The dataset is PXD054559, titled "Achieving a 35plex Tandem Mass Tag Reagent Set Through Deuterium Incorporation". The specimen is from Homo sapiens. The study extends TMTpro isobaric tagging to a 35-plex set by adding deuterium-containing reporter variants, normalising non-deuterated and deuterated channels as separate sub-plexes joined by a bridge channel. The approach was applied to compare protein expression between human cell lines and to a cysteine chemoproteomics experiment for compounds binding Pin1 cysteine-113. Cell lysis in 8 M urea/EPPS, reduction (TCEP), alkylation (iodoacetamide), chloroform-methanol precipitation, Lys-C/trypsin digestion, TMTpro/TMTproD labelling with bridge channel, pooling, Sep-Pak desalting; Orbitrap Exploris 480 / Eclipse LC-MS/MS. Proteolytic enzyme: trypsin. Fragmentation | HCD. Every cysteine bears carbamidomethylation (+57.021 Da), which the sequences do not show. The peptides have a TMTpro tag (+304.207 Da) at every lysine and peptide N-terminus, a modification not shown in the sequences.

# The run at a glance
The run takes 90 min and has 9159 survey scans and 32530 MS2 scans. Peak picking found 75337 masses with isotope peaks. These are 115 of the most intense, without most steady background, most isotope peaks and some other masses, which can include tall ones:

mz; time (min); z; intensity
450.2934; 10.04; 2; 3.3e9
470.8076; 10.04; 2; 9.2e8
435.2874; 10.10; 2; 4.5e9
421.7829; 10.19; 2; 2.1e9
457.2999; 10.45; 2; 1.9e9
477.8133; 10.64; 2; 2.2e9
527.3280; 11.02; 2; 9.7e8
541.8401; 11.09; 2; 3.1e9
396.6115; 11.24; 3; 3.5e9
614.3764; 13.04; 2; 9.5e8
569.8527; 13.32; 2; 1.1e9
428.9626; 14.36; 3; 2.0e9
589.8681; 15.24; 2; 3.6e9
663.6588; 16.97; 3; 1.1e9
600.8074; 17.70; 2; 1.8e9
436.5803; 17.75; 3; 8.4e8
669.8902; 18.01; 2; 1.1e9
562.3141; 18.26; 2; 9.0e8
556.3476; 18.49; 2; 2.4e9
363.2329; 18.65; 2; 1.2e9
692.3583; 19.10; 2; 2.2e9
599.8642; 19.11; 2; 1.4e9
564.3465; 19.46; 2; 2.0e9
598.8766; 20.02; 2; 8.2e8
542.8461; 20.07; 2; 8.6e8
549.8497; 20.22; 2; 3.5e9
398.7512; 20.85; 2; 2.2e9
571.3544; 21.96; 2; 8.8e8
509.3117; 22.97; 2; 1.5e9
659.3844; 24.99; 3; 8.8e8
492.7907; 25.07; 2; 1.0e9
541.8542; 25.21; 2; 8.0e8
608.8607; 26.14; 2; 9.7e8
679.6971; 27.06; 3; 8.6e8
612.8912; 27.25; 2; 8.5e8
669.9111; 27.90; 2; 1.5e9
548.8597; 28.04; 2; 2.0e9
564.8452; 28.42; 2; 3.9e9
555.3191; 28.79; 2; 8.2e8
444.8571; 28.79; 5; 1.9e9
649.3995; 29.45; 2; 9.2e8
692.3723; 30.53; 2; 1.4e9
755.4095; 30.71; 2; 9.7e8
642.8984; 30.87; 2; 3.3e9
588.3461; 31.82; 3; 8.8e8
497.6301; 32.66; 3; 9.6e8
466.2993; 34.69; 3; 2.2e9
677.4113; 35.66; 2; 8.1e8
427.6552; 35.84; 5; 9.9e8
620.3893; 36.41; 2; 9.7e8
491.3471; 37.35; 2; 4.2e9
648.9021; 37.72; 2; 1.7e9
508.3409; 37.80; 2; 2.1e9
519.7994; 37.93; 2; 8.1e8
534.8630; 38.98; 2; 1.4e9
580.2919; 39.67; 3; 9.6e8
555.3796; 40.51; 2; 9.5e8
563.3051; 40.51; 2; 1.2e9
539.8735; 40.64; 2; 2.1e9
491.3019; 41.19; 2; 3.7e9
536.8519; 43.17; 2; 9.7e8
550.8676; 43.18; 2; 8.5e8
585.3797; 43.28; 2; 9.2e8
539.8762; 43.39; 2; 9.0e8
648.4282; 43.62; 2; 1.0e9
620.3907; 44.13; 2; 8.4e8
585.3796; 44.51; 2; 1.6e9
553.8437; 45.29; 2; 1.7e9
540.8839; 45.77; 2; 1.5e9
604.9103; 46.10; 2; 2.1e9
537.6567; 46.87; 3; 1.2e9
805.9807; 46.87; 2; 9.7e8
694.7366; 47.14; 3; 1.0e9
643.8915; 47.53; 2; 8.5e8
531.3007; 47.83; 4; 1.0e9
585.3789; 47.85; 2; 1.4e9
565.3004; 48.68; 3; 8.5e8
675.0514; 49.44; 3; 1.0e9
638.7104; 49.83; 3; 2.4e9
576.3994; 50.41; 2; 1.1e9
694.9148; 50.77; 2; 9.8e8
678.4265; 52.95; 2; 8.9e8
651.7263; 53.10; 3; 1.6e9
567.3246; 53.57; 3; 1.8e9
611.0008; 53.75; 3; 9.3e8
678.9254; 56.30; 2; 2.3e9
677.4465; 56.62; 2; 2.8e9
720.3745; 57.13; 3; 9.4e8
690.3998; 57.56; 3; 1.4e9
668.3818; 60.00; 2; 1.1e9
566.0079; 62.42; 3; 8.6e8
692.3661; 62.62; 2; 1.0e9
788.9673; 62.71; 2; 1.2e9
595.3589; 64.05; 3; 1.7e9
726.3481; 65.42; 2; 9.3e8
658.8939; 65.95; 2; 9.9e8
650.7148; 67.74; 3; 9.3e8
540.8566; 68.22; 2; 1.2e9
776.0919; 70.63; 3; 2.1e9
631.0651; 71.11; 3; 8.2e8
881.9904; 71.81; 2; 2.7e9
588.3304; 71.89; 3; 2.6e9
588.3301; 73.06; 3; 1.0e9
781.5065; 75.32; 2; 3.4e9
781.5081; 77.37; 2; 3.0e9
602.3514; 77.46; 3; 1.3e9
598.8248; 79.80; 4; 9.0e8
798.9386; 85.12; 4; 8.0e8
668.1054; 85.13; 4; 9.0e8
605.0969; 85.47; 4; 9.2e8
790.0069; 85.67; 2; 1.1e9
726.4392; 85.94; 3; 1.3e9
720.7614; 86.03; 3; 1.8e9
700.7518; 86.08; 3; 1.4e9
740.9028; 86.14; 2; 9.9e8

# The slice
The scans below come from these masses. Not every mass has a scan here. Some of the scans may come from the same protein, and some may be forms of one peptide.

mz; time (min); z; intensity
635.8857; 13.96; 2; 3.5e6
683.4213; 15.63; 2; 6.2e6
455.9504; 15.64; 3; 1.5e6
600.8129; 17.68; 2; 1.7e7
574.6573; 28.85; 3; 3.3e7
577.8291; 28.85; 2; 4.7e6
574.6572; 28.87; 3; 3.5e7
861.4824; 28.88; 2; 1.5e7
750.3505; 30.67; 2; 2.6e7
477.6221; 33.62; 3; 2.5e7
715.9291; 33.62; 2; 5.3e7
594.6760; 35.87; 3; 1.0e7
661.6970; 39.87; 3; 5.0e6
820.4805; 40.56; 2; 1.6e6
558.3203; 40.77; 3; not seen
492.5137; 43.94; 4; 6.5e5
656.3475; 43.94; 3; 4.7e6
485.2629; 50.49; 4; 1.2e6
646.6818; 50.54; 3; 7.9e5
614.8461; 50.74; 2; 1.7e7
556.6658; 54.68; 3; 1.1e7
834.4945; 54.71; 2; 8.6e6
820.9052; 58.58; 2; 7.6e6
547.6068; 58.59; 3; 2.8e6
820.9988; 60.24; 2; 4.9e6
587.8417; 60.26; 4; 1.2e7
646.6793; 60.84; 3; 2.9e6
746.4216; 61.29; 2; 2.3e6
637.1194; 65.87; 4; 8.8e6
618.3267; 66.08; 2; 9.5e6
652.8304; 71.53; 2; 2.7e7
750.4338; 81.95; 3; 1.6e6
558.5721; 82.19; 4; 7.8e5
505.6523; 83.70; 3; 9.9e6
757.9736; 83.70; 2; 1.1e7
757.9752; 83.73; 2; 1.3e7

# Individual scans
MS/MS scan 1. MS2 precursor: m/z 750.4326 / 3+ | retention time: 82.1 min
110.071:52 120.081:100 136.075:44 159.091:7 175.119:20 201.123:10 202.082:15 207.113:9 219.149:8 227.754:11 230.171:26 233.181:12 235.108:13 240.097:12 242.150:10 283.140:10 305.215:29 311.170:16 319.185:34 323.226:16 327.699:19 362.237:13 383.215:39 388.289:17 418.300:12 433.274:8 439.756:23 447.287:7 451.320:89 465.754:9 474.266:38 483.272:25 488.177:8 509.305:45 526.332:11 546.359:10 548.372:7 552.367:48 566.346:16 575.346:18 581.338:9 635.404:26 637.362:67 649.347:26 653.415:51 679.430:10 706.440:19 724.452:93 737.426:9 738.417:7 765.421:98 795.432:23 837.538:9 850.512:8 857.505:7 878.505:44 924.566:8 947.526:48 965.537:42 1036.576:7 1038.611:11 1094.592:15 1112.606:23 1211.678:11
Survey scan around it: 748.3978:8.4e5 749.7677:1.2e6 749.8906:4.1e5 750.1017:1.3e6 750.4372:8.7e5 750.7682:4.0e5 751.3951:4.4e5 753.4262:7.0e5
Leading candidate: GFQQISFVNSIATTK (almost certain)
Labelled peaks: imm(F) = 120.081 | b4 = 765.421 | y4 = 724.452 | y1 = 451.320 | b3 = 637.362 | y3 = 653.415 | b6-H2O = 947.526 | y2 = 552.367 | b2 = 509.305 | b5 = 878.505 | b6 = 965.537 | intact tag = 305.215 | y3-H2O = 635.404 | b7 = 1112.606 | y4-H2O = 706.440 | b7-H2O = 1094.592 | NS internal = 202.082 | SF internal = 235.108 | b1 = 362.237 | b8 = 1211.678 | y7 = 1038.611 | IS internal = 201.123 | QI internal = 242.150 | y5 = 837.538 | a4 = 737.426 | SF-CO internal = 207.113 | a5 = 850.512 | y6 = 924.566

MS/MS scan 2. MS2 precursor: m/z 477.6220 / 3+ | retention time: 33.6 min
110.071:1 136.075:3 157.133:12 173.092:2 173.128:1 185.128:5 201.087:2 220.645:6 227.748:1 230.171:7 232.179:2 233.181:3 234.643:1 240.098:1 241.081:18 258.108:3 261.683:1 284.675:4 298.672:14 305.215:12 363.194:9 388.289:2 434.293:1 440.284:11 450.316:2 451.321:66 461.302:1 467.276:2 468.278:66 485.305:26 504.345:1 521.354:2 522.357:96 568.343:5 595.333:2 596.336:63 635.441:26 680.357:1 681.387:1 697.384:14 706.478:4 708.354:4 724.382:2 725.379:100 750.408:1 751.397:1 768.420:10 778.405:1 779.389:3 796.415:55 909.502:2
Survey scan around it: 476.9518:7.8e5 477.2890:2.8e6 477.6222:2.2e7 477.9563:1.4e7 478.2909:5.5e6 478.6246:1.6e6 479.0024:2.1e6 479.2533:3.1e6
Leading candidate: YQEALAK (almost certain)
Labelled peaks: b3 = 725.379 | y2 = 522.357 | b1 = 468.278 | y1 = 451.321 | b2 = 596.336 | b4 = 796.415 | y3 = 635.441 | a3 = 697.384 | AL-CO internal = 157.133 | intact tag = 305.215 | a1 = 440.284 | a4 = 768.420 | AL internal = 185.128 | a2 = 568.343 | y4 = 706.478 | b3-NH3 = 708.354 | QE internal = 258.108 | imm(Y) = 136.075 | b4-NH3 = 779.389 | EA internal = 201.087 | EA-CO internal = 173.092 | b5 = 909.502 | b4-H2O = 778.405 | QE-H2O internal = 240.098 | y2-H2O = 504.345 | y1-NH3 = 434.293 | y2²⁺ = 261.683

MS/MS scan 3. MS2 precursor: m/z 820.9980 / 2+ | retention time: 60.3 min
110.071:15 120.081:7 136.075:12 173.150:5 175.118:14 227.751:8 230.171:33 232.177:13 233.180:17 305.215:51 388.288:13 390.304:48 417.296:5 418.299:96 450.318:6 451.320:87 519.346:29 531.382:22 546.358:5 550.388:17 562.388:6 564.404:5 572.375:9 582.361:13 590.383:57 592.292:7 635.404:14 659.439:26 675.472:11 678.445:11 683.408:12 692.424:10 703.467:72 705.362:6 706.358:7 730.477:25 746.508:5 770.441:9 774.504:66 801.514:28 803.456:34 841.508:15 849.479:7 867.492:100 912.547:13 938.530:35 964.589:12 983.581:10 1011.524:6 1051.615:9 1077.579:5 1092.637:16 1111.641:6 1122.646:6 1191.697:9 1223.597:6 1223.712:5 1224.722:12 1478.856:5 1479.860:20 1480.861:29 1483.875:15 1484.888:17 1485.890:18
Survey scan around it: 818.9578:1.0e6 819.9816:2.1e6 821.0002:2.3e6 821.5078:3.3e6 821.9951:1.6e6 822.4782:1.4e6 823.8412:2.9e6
Leading candidate: ITALAPSTMK (almost certain)
Labelled peaks: y5 = 867.492 | b1 = 418.299 | y1 = 451.320 | b4 = 703.467 | b5 = 774.504 | b3 = 590.383 | intact tag = 305.215 | a1 = 390.304 | y6 = 938.530 | b2 = 519.346 | y2 = 582.361 | y3 = 683.408 | a4 = 675.472 | y4 = 770.441 | y7 = 1051.615 | b3-H2O = 572.375 | y5-H2O = 849.479 | a3 = 562.388 | y8 = 1122.646 | a5 = 746.508

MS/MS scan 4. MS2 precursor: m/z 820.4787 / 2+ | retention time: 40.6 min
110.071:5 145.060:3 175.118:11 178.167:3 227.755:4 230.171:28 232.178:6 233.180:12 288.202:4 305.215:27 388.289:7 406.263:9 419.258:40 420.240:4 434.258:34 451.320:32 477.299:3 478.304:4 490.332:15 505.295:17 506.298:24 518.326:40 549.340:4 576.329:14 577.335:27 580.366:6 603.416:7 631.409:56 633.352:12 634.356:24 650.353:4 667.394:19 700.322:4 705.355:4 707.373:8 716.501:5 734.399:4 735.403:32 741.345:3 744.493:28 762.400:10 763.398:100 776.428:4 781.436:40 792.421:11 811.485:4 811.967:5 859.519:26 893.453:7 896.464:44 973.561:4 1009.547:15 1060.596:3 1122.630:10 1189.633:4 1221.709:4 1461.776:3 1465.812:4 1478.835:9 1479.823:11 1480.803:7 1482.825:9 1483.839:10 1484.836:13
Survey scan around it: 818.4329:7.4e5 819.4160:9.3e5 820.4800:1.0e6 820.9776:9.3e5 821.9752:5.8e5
Leading candidate: NVLLN(+0.98)NSEK (almost certain)
Labelled peaks: b3 = 631.409 | y5 = 896.464 | b2 = 518.326 | b1 = 419.258 | y4 = 781.436 | y1 = 451.320 | b4 = 744.493 | intact tag = 305.215 | b5 = 859.519 | y3 = 667.394 | y6 = 1009.547 | a2 = 490.332 | y7 = 1122.630 | a3 = 603.416 | y2 = 580.366 | prec-NH3²⁺ = 811.967 | a4 = 716.501 | y8 = 1221.709 | b6 = 973.561 | b8 = 1189.633 | b7 = 1060.596

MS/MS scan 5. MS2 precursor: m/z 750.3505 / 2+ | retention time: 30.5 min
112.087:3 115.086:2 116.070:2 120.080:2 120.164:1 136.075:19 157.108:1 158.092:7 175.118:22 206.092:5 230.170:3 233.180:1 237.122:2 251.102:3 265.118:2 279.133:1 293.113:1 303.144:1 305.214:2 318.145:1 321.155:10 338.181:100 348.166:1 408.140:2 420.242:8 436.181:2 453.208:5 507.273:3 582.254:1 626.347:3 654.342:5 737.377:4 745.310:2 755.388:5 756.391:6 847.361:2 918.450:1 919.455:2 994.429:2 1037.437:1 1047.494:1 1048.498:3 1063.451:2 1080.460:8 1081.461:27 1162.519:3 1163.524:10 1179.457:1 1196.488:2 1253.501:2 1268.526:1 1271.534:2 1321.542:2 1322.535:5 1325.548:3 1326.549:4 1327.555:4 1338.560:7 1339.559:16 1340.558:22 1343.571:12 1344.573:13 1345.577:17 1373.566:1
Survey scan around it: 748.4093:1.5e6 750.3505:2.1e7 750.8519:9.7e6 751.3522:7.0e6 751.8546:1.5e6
Leading candidate: DSFTYEDYR (almost certain)
Labelled peaks: y2 = 338.181 | y1 = 175.118 | imm(Y) = 136.075 | y2-NH3 = 321.155 | y8 = 1080.460 | b1 = 420.242 | y1-NH3 = 158.092 | b3 = 654.342 | y3 = 453.208 | b4 = 755.388 | b4-H2O = 737.377 | imm(R-NH3) = 112.087 | b2 = 507.273 | b7 = 1162.519 | a3 = 626.347 | TY internal = 265.118 | YED internal = 408.140 | y5 = 745.310 | y3-NH3 = 436.181 | TY-CO internal = 237.122 | imm(F) = 120.080 | intact tag = 305.214 | y1-H2O = 157.108 | b6 = 1047.494 | b5 = 918.450 | YE internal = 293.113 | y4 = 582.254

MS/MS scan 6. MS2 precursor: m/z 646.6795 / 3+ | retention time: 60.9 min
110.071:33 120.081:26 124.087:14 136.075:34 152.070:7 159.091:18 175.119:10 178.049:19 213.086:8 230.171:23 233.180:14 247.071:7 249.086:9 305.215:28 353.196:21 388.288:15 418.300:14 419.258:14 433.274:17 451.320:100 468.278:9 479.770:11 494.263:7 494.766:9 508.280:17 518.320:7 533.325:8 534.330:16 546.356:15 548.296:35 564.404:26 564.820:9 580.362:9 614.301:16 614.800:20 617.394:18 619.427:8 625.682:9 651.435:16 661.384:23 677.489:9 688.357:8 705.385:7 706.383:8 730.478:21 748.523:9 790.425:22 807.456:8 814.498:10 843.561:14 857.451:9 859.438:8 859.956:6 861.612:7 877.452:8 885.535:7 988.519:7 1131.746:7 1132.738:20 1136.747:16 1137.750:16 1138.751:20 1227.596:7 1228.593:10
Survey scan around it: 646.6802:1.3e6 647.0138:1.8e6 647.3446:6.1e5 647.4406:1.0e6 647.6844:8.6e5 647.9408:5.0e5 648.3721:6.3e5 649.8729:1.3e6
Leading candidate: REDYFPDLM(+15.99)K (highly likely)
Labelled peaks: y1 = 451.320 | imm(Y) = 136.075 | intact tag = 305.215 | imm(F) = 120.081 | b3²⁺ = 353.196 | b7²⁺+i = 614.800 | b7²⁺ = 614.301 | b7+i = 1228.593 | b3-NH3 = 688.357 | b3 = 705.385 | b7 = 1227.596

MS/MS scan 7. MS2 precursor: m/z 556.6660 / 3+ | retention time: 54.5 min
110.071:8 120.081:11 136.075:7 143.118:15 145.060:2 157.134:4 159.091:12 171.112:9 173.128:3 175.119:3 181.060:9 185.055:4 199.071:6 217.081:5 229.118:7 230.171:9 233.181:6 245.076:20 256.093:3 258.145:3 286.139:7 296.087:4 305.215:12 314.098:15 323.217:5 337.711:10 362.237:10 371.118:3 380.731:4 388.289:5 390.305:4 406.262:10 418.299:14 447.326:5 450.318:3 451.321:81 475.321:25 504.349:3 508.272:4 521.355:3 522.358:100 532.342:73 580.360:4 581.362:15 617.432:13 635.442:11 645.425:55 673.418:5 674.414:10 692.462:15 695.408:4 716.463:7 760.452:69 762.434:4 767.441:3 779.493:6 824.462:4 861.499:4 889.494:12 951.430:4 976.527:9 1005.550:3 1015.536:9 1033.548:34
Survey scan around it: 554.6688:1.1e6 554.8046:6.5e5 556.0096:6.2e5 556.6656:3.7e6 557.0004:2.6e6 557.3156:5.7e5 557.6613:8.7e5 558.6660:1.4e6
Leading candidate: GLGLDESGLAK (almost certain)
Labelled peaks: y2 = 522.358 | y1 = 451.321 | b3 = 532.342 | b5 = 760.452 | b4 = 645.425 | b8 = 1033.548 | b2 = 475.321 | DE internal = 245.076 | y4 = 692.462 | LG-CO internal = 143.118 | y3-H2O = 617.432 | intact tag = 305.215 | b6 = 889.494 | y3 = 635.442 | b1 = 362.237 | LG internal = 171.112 | b7 = 976.527 | b8-H2O = 1015.536 | GLD internal = 286.139 | LD internal = 229.118 | y5 = 779.493 | ES-H2O internal = 199.071 | ES internal = 217.081 | a2 = 447.326 | a6 = 861.499 | SGL internal = 258.145 | y7-H2O = 1005.550 | a3 = 504.349 | SG internal = 145.060

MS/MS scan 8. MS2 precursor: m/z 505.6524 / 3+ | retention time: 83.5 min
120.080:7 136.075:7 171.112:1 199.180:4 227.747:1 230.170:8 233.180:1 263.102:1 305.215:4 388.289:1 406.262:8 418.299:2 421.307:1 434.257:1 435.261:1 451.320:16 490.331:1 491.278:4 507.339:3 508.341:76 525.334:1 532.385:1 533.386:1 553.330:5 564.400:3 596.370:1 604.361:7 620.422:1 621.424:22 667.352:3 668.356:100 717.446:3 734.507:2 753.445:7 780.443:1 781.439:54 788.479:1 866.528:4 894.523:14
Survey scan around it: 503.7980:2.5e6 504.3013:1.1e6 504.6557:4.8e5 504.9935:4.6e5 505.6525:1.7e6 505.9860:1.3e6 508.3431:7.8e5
Leading candidate: TFDLLIGK (almost certain)
Labelled peaks: b3 = 668.356 | y2 = 508.341 | b4 = 781.439 | y3 = 621.424 | y1 = 451.320 | b5 = 894.523 | b1 = 406.262 | imm(F) = 120.080 | a4 = 753.445 | b2 = 553.330 | intact tag = 305.215 | a5 = 866.528 | y4 = 734.507 | IG internal = 171.112 | a2 = 525.334 | y2-H2O = 490.331 | FD internal = 263.102

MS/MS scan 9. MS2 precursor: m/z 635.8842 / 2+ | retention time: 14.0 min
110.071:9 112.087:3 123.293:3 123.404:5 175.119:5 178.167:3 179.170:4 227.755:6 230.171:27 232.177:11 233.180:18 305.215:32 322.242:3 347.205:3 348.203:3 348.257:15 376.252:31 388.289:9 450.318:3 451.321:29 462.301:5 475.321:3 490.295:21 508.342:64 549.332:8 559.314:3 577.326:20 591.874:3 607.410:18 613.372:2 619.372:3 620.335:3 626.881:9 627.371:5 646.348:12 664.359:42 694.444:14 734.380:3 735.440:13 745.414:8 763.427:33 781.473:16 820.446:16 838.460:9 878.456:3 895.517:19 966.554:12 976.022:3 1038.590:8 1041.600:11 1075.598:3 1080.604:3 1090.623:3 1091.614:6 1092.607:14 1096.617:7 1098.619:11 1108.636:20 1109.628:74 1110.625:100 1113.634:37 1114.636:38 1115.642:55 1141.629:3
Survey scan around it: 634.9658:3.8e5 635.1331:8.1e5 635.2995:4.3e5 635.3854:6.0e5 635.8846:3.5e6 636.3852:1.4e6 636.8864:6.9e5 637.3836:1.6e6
Leading candidate: ANSSVGK (almost certain)
Labelled peaks: y2 = 508.342 | b4 = 664.359 | b5 = 763.427 | intact tag = 305.215 | b1 = 376.252 | y1 = 451.321 | b2 = 490.295 | b3 = 577.326 | y6 = 895.517 | y3 = 607.410 | y5 = 781.473 | b6 = 820.446 | a1 = 348.257 | y4 = 694.444 | b4-H2O = 646.348 | prec-H2O²⁺ = 626.881 | b5-H2O = 745.414 | a3 = 549.332 | a2 = 462.301 | prec-NH3²⁺ = 627.371 | b3-H2O = 559.314

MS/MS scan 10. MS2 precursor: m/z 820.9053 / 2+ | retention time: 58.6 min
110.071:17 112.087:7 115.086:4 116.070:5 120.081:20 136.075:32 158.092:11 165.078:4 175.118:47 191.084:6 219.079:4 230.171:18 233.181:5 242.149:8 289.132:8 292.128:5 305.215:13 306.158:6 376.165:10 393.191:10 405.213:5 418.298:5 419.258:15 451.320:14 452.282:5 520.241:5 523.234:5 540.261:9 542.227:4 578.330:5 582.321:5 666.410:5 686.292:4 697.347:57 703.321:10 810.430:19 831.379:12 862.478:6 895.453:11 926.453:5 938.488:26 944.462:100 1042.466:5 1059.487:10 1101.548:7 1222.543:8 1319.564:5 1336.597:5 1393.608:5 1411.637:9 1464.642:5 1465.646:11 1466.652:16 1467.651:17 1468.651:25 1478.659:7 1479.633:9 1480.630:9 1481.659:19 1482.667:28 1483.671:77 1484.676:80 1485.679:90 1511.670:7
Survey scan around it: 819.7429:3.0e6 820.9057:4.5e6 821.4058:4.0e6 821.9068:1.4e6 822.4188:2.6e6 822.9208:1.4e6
Leading candidate: NYDIQYFSMR (almost certain)
Labelled peaks: y7 = 944.462 | b3 = 697.347 | y1 = 175.118 | imm(Y) = 136.075 | b5 = 938.488 | imm(F) = 120.081 | b4 = 810.430 | b1 = 419.258 | intact tag = 305.215 | y6 = 831.379 | y1-NH3 = 158.092 | y3-NH3 = 376.165 | y8 = 1059.487 | y5 = 703.321 | y3 = 393.191 | y4 = 540.261 | IQ internal = 242.149 | y2-NH3 = 289.132 | y9 = 1222.543 | b6 = 1101.548 | imm(R-NH3) = 112.087 | y2 = 306.158 | SM-CO internal = 191.084 | y8-NH3 = 1042.466 | QY internal = 292.128 | y4-NH3 = 523.234 | IQY internal = 405.213 | y7-H2O = 926.453 | YDIQ internal = 520.241 | b2 = 582.321 | SM internal = 219.079 | y5-NH3 = 686.292

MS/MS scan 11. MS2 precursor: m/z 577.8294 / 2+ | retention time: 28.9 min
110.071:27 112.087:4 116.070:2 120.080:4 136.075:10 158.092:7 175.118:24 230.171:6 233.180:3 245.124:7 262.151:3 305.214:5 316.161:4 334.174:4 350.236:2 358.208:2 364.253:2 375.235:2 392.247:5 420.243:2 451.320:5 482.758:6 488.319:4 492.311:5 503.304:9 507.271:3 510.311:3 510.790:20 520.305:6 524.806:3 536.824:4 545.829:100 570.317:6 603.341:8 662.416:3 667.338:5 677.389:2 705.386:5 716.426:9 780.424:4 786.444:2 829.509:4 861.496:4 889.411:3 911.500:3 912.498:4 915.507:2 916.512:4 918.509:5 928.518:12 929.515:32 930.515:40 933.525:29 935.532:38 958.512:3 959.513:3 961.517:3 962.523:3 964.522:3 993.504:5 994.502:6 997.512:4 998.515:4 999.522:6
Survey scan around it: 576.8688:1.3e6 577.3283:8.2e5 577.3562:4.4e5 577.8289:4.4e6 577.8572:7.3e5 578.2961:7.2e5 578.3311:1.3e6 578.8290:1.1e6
Leading candidate: SQM(+15.99)LLSR (highly likely)
Labelled peaks: prec-CH4SO²⁺ = 545.829 | y1 = 175.118 | b4-CH4SO = 716.426 | b3-CH4SO = 603.341 | y1-NH3 = 158.092 | y2-NH3 = 245.124 | b2 = 520.305 | a2 = 492.311 | intact tag = 305.214 | b1 = 392.247 | b3 = 667.338 | y4 = 488.319 | b4 = 780.424 | imm(R-NH3) = 112.087 | b5-CH4SO = 829.509 | b6-H2O = 962.523 | y2 = 262.151 | y3-NH3 = 358.208 | a1 = 364.253 | y3 = 375.235

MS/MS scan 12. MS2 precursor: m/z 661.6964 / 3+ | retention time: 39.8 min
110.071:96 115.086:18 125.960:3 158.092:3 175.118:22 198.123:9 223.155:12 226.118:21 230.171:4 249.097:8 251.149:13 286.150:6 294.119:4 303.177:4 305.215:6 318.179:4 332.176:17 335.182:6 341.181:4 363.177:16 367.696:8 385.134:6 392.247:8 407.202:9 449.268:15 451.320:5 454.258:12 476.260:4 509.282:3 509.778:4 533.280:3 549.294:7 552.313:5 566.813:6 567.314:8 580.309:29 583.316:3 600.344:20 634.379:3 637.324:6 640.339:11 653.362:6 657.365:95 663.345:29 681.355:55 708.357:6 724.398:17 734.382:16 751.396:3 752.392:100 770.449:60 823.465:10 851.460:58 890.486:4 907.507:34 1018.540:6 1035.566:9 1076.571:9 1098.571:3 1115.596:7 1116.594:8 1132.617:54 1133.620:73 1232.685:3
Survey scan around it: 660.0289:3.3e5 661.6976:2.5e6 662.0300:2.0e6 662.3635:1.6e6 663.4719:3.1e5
Leading candidate: SGMTAVPQHLGPSLQR (almost certain)
Labelled peaks: b5 = 752.392 | imm(H) = 110.071 | y6 = 657.365 | y10+i = 1133.620 | y7 = 770.449 | b6 = 851.460 | b4 = 681.355 | y10 = 1132.617 | y8 = 907.507 | b3 = 580.309 | b4-H2O = 663.345 | y1 = 175.118 | PQ internal = 226.118 | y5 = 600.344 | a5 = 724.398 | PQH internal = 363.177 | b5-H2O = 734.382 | b2 = 449.268 | HL internal = 251.149 | y8²⁺ = 454.258 | HL-CO internal = 223.155 | y6-NH3 = 640.339 | a6 = 823.465 | PQ-CO internal = 198.123 | b8 = 1076.571 | y9 = 1035.566 | b1 = 392.247 | y10-NH3+i = 1116.594 | y10²⁺+i = 567.314 | y10-NH3 = 1115.596 | y2-NH3 = 286.150 | y9-NH3 = 1018.540 | y10²⁺ = 566.813 | intact tag = 305.215 | a4 = 653.362 | a3 = 552.313 | y9-NH3²⁺ = 509.778 | y2 = 303.177 | PQHL internal = 476.260 | y8-NH3 = 890.486 | PQHLG internal = 533.280 | y9-H2O²⁺ = 509.282 | y5-NH3 = 583.316 | y1-NH3 = 158.092

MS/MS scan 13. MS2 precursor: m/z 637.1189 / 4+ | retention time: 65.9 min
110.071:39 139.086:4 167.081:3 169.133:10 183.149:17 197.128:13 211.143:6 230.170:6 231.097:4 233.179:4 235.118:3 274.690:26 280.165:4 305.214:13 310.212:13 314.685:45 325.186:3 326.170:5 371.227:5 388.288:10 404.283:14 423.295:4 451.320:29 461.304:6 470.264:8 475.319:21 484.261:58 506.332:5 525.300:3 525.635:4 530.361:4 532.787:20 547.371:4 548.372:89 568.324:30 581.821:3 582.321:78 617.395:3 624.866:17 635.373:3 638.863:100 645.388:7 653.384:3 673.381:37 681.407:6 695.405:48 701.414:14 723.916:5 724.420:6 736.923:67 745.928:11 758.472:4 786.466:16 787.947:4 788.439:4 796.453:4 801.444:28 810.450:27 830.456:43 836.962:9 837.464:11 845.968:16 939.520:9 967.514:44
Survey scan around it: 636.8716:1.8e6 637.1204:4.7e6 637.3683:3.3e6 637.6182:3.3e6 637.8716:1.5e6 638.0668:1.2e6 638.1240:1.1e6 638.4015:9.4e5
Leading candidate: VAPEEHPVLLTEAPLN(-17.03)PK (more likely than not)
Labelled peaks: b9²⁺ = 638.863 | y2 = 548.372 | b8²⁺ = 582.321 | b11-H2O²⁺ = 736.923 | b6²⁺ = 484.261 | b10²⁺ = 695.405 | y3-NH3²⁺ = 314.685 | b6 = 967.514 | b5 = 830.456 | imm(H) = 110.071 | y1 = 451.320 | b12-H2O²⁺ = 801.444 | b12²⁺ = 810.450 | y2²⁺ = 274.690 | b2 = 475.319 | b7²⁺ = 532.787 | PL-CO internal = 183.149 | b13²⁺ = 845.968 | b4 = 701.414 | b1 = 404.283 | intact tag = 305.214 | PV internal = 197.128 | PVL internal = 310.212 | b13-H2O²⁺+i = 837.464 | b11²⁺ = 745.928 | PV-CO internal = 169.133 | a6 = 939.520 | b13-H2O²⁺ = 836.962 | y3 = 645.388 | PL internal = 211.143 | y4-NH3²⁺ = 371.227 | y2-H2O = 530.361 | y4 = 758.472 | TE internal = 231.097 | PVLL internal = 423.295 | HP internal = 235.118 | PVLLTE internal = 653.384 | y9²⁺ = 635.373

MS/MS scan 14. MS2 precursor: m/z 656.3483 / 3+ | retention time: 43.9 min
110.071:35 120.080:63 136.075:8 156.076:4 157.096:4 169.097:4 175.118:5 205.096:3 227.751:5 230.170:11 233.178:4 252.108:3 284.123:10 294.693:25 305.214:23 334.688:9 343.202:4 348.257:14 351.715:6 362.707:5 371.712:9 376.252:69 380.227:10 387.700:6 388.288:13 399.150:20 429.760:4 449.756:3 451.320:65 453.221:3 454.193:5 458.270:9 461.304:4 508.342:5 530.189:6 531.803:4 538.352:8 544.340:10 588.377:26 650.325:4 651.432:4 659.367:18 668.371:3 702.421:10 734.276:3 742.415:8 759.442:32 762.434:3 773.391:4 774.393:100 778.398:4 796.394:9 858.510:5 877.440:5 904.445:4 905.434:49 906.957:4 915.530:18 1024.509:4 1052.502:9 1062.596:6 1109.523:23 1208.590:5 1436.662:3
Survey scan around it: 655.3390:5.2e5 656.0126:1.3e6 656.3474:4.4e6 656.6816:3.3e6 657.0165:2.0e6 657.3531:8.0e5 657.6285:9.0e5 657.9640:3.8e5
Leading candidate: APADDMFGVGNHK (almost certain)
Labelled peaks: b5 = 774.393 | b1 = 376.252 | y1 = 451.320 | imm(F) = 120.080 | b6 = 905.434 | imm(H) = 110.071 | y4 = 759.442 | y2 = 588.377 | y2²⁺ = 294.693 | intact tag = 305.214 | b8 = 1109.523 | PADD internal = 399.150 | y6 = 915.530 | b4 = 659.367 | a1 = 348.257 | y4²⁺ = 380.227 | b3 = 544.340 | PAD internal = 284.123 | y3 = 702.421 | y12²⁺ = 796.394 | b7 = 1052.502 | y4-NH3²⁺ = 371.712 | y6²⁺ = 458.270 | y4-NH3 = 742.415 | PADDM internal = 530.189 | y7 = 1062.596 | y3²⁺ = 351.715 | a6 = 877.440 | y5 = 858.510 | b9 = 1208.590 | y5²⁺ = 429.760 | a7 = 1024.509 | y7²⁺ = 531.803 | PA internal = 169.097 | y3-NH3²⁺ = 343.202 | GV internal = 157.096 | y6-NH3²⁺ = 449.756 | NH internal = 252.108 | FG internal = 205.096

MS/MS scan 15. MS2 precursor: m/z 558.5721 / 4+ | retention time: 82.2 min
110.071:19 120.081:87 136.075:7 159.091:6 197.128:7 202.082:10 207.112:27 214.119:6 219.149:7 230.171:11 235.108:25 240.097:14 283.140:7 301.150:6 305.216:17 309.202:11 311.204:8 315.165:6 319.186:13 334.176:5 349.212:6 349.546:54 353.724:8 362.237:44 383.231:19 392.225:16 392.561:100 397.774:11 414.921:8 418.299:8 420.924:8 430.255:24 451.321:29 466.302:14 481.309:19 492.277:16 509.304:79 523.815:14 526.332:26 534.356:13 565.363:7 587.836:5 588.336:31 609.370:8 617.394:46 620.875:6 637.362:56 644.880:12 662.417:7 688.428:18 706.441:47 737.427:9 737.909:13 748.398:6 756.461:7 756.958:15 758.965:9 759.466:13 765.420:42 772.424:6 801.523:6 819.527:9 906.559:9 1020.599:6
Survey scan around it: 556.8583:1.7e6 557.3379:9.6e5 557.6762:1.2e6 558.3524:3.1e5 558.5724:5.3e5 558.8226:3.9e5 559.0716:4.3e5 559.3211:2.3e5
Compared with scan 1, this peptide measures about 18.02 Da lighter. Recurring here: scan 1's b1, b2, b3, b4 and y1. Shifted by that mass: that scan's y2 to 534.356, y4 to 706.441, y5 to 819.527, y6 to 906.559, y7 to 1020.599.
Leading candidate: GFQQISFVNSIATT(-18.01)K (highly likely)
Labelled peaks: imm(F) = 120.081 | b2 = 509.304 | b3 = 637.362 | y4 = 706.441 | y3-H2O = 617.394 | b1 = 362.237 | b4 = 765.420 | y1 = 451.321 | SF-CO internal = 207.112 | SF internal = 235.108 | a2 = 481.309 | y4-H2O = 688.428 | intact tag = 305.216 | y2 = 534.356 | y3-H2O²⁺ = 309.202 | NS internal = 202.082 | y5 = 819.527 | y6 = 906.559 | a4 = 737.427 | a3 = 609.370 | y4²⁺ = 353.724 | VNS-H2O internal = 283.140 | y7 = 1020.599 | b4-NH3 = 748.398 | VN internal = 214.119 | VNS internal = 301.150 | y5-H2O = 801.523 | NSI internal = 315.165 | SFV internal = 334.176

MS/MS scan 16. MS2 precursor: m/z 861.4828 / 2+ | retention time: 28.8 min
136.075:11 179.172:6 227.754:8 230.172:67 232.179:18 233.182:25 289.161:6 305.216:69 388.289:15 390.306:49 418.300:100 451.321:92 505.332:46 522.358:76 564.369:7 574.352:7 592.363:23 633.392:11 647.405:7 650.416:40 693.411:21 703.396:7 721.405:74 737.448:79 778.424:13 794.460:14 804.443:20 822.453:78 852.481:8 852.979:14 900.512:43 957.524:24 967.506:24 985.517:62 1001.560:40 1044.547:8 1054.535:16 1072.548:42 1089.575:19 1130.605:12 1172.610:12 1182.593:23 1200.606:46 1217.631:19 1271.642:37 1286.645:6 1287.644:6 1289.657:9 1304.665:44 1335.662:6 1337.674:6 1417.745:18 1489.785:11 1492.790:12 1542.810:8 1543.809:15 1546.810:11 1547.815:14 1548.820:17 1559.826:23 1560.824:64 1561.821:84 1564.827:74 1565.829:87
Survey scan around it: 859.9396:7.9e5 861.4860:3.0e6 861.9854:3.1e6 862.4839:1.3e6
Leading candidate: LSSETYSQAK (almost certain)
Labelled peaks: b1 = 418.300 | y1 = 451.321 | y4 = 737.448 | b5 = 822.453 | y2 = 522.358 | b4 = 721.405 | intact tag = 305.216 | b6 = 985.517 | a1 = 390.306 | b2 = 505.332 | b8 = 1200.606 | y9 = 1304.665 | y5 = 900.512 | b7 = 1072.548 | y6 = 1001.560 | y3 = 650.416 | b9 = 1271.642 | a6 = 957.524 | b6-H2O = 967.506 | b3 = 592.363 | b8-H2O = 1182.593 | a4 = 693.411 | b5-H2O = 804.443 | y8 = 1217.631 | b7-H2O = 1054.535 | prec-H2O²⁺+i = 852.979 | a5 = 794.460 | a8 = 1172.610 | y7 = 1130.605 | imm(Y) = 136.075 | y3-NH3 = 633.392 | prec-H2O²⁺ = 852.481 | b4-H2O = 703.396 | a3 = 564.369 | b3-H2O = 574.352 | y9-NH3 = 1287.644 | y9-H2O = 1286.645

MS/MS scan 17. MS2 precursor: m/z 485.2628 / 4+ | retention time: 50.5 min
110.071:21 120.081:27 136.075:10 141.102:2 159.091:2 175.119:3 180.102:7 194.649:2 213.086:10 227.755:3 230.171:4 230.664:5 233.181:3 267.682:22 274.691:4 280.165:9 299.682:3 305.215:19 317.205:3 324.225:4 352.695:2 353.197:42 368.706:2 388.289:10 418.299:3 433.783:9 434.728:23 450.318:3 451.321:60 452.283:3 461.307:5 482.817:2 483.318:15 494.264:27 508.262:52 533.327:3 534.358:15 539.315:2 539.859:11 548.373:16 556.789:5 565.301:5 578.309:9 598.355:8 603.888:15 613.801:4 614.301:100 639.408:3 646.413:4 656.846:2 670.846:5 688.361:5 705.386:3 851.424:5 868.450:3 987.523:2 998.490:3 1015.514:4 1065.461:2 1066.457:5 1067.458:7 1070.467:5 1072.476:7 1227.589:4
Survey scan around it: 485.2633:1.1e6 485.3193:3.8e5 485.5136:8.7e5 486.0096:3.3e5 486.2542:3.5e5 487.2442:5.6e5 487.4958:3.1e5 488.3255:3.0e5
The same neutral mass as scan 6, at another charge, but 10 min earlier. Shared peaks include that scan's b3, b3²⁺, b7, b7²⁺ and y1.
Leading candidate: REDYFPDLM(+15.99)K (almost certain)
Labelled peaks: b7²⁺ = 614.301 | y1 = 451.321 | b5²⁺ = 508.262 | b3²⁺ = 353.197 | imm(F) = 120.081 | b4²⁺ = 434.728 | y2-CH4SO²⁺ = 267.682 | intact tag = 305.215 | y2-CH4SO = 534.358 | PD internal = 213.086 | imm(Y) = 136.075 | y2 = 598.355 | b3-NH3 = 688.361 | b4-NH3 = 851.424 | b6²⁺ = 556.789 | b8²⁺ = 670.846 | b7 = 1227.589 | b5 = 1015.514 | b5-NH3 = 998.490 | b4 = 868.450 | b3 = 705.386 | y2²⁺ = 299.682 | a5 = 987.523

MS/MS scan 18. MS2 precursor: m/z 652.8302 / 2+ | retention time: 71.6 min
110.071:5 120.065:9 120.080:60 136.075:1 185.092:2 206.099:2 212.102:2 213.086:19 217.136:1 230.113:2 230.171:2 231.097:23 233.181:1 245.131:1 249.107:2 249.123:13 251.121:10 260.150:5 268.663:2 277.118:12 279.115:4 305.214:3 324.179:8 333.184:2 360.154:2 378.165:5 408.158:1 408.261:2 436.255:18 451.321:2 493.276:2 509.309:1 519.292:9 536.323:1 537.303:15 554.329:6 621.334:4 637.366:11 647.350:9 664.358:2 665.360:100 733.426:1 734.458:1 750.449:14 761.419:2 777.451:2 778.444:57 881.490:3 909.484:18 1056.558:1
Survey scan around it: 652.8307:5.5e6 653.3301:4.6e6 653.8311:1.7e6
Leading candidate: MTQIMFET (almost certain)
Labelled peaks: b3 = 665.360 | imm(F) = 120.080 | b4 = 778.444 | y2-H2O = 231.097 | b1 = 436.255 | b5 = 909.484 | b2 = 537.303 | a4 = 750.449 | FE-CO internal = 249.123 | FE internal = 277.118 | a3 = 637.366 | MF-CO internal = 251.121 | y1 = 120.065 | b3-H2O = 647.350 | b2-H2O = 519.292 | y3-H2O = 378.165 | MF internal = 279.115 | intact tag = 305.214 | a5 = 881.490 | a1 = 408.261 | TQ-H2O internal = 212.102 | TQ internal = 230.113 | y2 = 249.107 | b4-NH3 = 761.419 | IM-CO internal = 217.136 | a2 = 509.309 | IM internal = 245.131 | MFE internal = 408.158 | b6 = 1056.558

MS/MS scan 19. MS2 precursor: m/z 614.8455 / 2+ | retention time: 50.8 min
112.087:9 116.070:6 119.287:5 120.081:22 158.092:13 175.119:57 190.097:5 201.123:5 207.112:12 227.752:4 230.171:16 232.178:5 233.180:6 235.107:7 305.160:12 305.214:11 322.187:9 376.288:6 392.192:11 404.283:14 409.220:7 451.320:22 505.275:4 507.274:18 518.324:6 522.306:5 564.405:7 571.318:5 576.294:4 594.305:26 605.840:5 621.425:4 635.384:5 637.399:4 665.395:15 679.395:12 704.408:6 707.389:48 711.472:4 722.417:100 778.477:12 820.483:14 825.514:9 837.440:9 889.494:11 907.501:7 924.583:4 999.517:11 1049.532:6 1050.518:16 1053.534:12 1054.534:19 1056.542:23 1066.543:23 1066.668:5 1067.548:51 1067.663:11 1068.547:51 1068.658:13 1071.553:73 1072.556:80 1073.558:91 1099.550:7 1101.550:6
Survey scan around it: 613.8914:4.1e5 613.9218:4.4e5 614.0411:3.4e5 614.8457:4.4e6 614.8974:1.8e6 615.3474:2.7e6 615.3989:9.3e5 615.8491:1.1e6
Leading candidate: SDSLLSFR (almost certain)
Labelled peaks: y6 = 722.417 | y1 = 175.119 | b4 = 707.389 | b3 = 594.305 | imm(F) = 120.081 | b2 = 507.274 | b5 = 820.483 | y1-NH3 = 158.092 | y2-NH3 = 305.160 | a4 = 679.395 | y3-NH3 = 392.192 | b6-H2O = 889.494 | intact tag = 305.214 | y2 = 322.187 | imm(R-NH3) = 112.087 | y7 = 837.440 | y3 = 409.220 | b6 = 907.501 | y6-H2O = 704.408 | y4 = 522.306 | y5 = 635.384 | prec-H2O²⁺ = 605.840 | y4-NH3 = 505.275 | b3-H2O = 576.294

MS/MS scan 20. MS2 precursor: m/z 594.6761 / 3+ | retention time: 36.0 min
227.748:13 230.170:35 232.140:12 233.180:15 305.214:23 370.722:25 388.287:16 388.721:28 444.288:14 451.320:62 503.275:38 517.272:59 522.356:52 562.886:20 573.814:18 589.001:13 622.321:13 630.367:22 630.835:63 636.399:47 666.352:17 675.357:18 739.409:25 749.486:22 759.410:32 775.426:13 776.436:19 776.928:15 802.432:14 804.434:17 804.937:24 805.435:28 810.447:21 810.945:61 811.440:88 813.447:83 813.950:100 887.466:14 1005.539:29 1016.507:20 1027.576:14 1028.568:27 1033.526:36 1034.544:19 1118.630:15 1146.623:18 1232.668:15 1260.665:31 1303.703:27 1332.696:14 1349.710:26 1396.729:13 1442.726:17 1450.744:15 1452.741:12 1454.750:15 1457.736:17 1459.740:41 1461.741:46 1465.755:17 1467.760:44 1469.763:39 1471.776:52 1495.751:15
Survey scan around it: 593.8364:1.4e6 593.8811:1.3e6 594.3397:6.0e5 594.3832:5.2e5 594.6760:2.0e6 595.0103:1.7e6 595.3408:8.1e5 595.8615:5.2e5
Leading candidate: RWEQELNAK (almost certain)
Labelled peaks: b7²⁺ = 630.835 | y1 = 451.320 | b5²⁺ = 517.272 | y2 = 522.356 | y3 = 636.399 | b3-NH3 = 759.410 | b7 = 1260.665 | b3²⁺ = 388.721 | y8-H2O = 1303.703 | intact tag = 305.214 | b2-NH3 = 630.367 | y4 = 749.486 | b5-NH3 = 1016.507 | b3 = 776.436 | b6²⁺ = 573.814 | b6 = 1146.623 | b8²⁺ = 666.352 | a6 = 1118.630 | a7 = 1232.668 | b4-NH3 = 887.466 | prec-NH3³⁺ = 589.001 | b7-NH3²⁺ = 622.321

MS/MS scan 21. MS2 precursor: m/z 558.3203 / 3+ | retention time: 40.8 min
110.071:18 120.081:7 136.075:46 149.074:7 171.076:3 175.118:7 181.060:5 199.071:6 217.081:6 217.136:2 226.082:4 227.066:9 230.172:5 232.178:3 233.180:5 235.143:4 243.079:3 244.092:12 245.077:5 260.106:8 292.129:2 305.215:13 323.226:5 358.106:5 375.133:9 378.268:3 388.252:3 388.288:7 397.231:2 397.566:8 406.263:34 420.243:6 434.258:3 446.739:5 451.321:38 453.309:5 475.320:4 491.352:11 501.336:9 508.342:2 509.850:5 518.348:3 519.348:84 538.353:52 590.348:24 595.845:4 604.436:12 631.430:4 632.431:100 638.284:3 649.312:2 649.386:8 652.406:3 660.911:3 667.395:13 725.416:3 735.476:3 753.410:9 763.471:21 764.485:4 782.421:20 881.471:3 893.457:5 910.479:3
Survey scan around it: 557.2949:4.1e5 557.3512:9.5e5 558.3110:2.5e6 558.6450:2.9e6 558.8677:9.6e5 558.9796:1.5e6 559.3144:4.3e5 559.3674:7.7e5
Leading candidate: TIIMQDESK (almost certain)
Labelled peaks: b3 = 632.431 | b2 = 519.348 | y2 = 538.353 | y1 = 451.321 | b1 = 406.263 | b4 = 763.471 | y4 = 782.421 | y3 = 667.395 | intact tag = 305.215 | QD internal = 244.092 | a3 = 604.436 | a2 = 491.352 | b2-H2O = 501.336 | MQD internal = 375.133 | DE-H2O internal = 227.066 | MQ internal = 260.106 | y3-H2O = 649.386 | ES-H2O internal = 199.071 | ES internal = 217.081 | y5-NH3 = 893.457 | DE internal = 245.077 | y5-H2O²⁺ = 446.739 | a4 = 735.476 | a1 = 378.268 | y5 = 910.479

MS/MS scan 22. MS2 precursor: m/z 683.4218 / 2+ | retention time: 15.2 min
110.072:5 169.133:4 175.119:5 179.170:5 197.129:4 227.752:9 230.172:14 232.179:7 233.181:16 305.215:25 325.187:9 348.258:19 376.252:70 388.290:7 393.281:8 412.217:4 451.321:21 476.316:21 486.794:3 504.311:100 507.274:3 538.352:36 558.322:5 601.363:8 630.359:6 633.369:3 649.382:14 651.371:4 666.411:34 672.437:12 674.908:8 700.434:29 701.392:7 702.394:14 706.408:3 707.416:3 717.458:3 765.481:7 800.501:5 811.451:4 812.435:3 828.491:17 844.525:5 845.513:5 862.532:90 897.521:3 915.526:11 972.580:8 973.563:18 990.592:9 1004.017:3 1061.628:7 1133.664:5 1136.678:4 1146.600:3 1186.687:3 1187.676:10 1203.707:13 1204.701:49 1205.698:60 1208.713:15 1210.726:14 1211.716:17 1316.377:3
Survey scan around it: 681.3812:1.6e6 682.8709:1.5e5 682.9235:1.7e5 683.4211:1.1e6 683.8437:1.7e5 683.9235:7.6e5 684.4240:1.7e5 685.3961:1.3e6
Leading candidate: AQPVQSK (almost certain)
Labelled peaks: b2 = 504.311 | y5 = 862.532 | b1 = 376.252 | y2 = 538.352 | y3 = 666.411 | b4 = 700.434 | intact tag = 305.215 | a2 = 476.316 | y1 = 451.321 | a1 = 348.258 | y6-NH3 = 973.563 | b5 = 828.491 | y3-NH3 = 649.382 | a4 = 672.437 | b6 = 915.526 | QPV internal = 325.187 | y6 = 990.592 | b3 = 601.363 | prec-NH3²⁺ = 674.908 | y6-H2O = 972.580 | y4 = 765.481 | y5-H2O = 844.525 | a5 = 800.501 | y5-NH3 = 845.513 | PV internal = 197.129 | PVQS internal = 412.217 | PV-CO internal = 169.133 | b6-H2O = 897.521 | y6-H2O²⁺ = 486.794

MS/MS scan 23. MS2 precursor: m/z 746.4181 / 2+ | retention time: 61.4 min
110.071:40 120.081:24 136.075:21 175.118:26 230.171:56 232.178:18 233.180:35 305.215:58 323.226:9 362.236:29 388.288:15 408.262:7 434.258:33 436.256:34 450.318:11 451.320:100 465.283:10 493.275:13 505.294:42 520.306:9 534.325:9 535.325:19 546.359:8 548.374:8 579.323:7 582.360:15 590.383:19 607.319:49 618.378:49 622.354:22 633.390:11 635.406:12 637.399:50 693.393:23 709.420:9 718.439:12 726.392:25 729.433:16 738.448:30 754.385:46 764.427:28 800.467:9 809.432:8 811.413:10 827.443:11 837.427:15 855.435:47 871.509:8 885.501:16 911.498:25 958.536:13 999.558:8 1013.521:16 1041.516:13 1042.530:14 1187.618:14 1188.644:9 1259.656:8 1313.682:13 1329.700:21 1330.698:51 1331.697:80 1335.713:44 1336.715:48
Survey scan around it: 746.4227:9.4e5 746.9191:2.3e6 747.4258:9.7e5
Leading candidate: GMNFTWK (almost certain)
Labelled peaks: y1 = 451.320 | intact tag = 305.215 | y2 = 637.399 | b3 = 607.319 | b5 = 855.435 | b4 = 754.385 | y4-H2O²⁺ = 434.258 | y3 = 738.448 | b1 = 362.236 | a4 = 726.392 | imm(F) = 120.081 | a6 = 1013.521 | b5-H2O = 837.427 | b2 = 493.275 | b6 = 1041.516 | a5 = 827.443 | a2 = 465.283 | y5 = 999.558 | a3 = 579.323

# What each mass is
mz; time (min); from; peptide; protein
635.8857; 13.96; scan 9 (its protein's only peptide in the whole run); ANSSVGK; FIP1L1 (rests on one peptide)
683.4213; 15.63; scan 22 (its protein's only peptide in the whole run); AQPVQSK; PDLIM7 (rests on one peptide)
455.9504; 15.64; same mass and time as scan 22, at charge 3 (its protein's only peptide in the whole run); AQPVQSK; PDLIM7 (rests on one peptide)
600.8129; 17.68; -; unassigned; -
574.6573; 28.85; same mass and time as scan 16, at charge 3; LSSETYSQAK; NSUN2
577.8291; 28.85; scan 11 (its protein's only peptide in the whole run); SQM(+15.99)LLSR; NIPSNAP1 (rests on one peptide)
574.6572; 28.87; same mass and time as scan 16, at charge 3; LSSETYSQAK; NSUN2
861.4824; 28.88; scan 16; LSSETYSQAK; NSUN2
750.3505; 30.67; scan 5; DSFTYEDYR; SETD3
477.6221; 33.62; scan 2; YQEALAK; SOD2
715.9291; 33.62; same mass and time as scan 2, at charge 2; YQEALAK; SOD2
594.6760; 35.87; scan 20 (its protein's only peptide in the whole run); RWEQELNAK; SUV39H1 (rests on one peptide)
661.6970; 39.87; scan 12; SGMTAVPQHLGPSLQR; PKP4
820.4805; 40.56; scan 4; NVLLN(+0.98)NSEK; NSUN2
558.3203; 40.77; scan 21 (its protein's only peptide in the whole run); TIIMQDESK; DOCK5 (rests on one peptide)
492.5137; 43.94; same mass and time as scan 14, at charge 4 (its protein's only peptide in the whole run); APADDMFGVGNHK; ARHGAP21 (rests on one peptide)
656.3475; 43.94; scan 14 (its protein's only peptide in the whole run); APADDMFGVGNHK; ARHGAP21 (rests on one peptide)
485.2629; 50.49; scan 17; REDYFPDLM(+15.99)K; SETD3
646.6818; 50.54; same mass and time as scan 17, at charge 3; REDYFPDLM(+15.99)K; SETD3
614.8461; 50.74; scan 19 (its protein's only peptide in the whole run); SDSLLSFR; CDC42EP1 (rests on one peptide)
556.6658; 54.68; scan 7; GLGLDESGLAK; RUVBL1
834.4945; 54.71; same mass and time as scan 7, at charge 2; GLGLDESGLAK; RUVBL1
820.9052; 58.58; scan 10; NYDIQYFSMR; ARG2
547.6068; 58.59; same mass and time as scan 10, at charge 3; NYDIQYFSMR; ARG2
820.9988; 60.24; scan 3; ITALAPSTMK; ACTB (or a close relative)
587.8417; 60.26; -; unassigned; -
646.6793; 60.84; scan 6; REDYFPDLM(+15.99)K; SETD3
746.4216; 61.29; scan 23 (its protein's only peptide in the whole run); GMNFTWK; TMEM181 (rests on one peptide)
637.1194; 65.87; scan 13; VAPEEHPVLLTEAPLN(-17.03)PK (uncertain); ACTB (or a close relative), if the peptide is right
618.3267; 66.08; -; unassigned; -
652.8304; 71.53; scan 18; MTQIMFET; ACTB (or a close relative)
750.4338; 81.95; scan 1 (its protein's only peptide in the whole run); GFQQISFVNSIATTK; TOP2B (rests on one peptide)
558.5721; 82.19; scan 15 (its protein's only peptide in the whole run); GFQQISFVNSIATT(-18.01)K; TOP2B (rests on one peptide)
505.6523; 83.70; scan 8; TFDLLIGK; ARG2
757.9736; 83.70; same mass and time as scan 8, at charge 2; TFDLLIGK; ARG2
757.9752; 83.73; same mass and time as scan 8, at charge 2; TFDLLIGK; ARG2

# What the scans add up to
- Scans 3 and 18: 2 peptides of Actin, cytoplasmic 1 (ACTB, P60709). These scans cover residues 119-126 and 317-326 of its 375 residues. Each could also come from a close relative. Scan 13 may belong here too.
- Scans 4 and 16: 2 peptides of RNA cytosine C(5)-methyltransferase NSUN2 (NSUN2, Q08J23). These scans cover residues 569-577 and 641-650 of its 767 residues.
- Scans 5, 6 and 17: 2 peptides of Actin-histidine N-methyltransferase (SETD3, Q86TU7). These scans cover residues 75-84 and 237-245 of its 594 residues.
- Scans 8 and 10: 2 peptides of Arginase-2, mitochondrial (ARG2, P78540). These scans cover residues 211-220 and 234-241 of its 354 residues.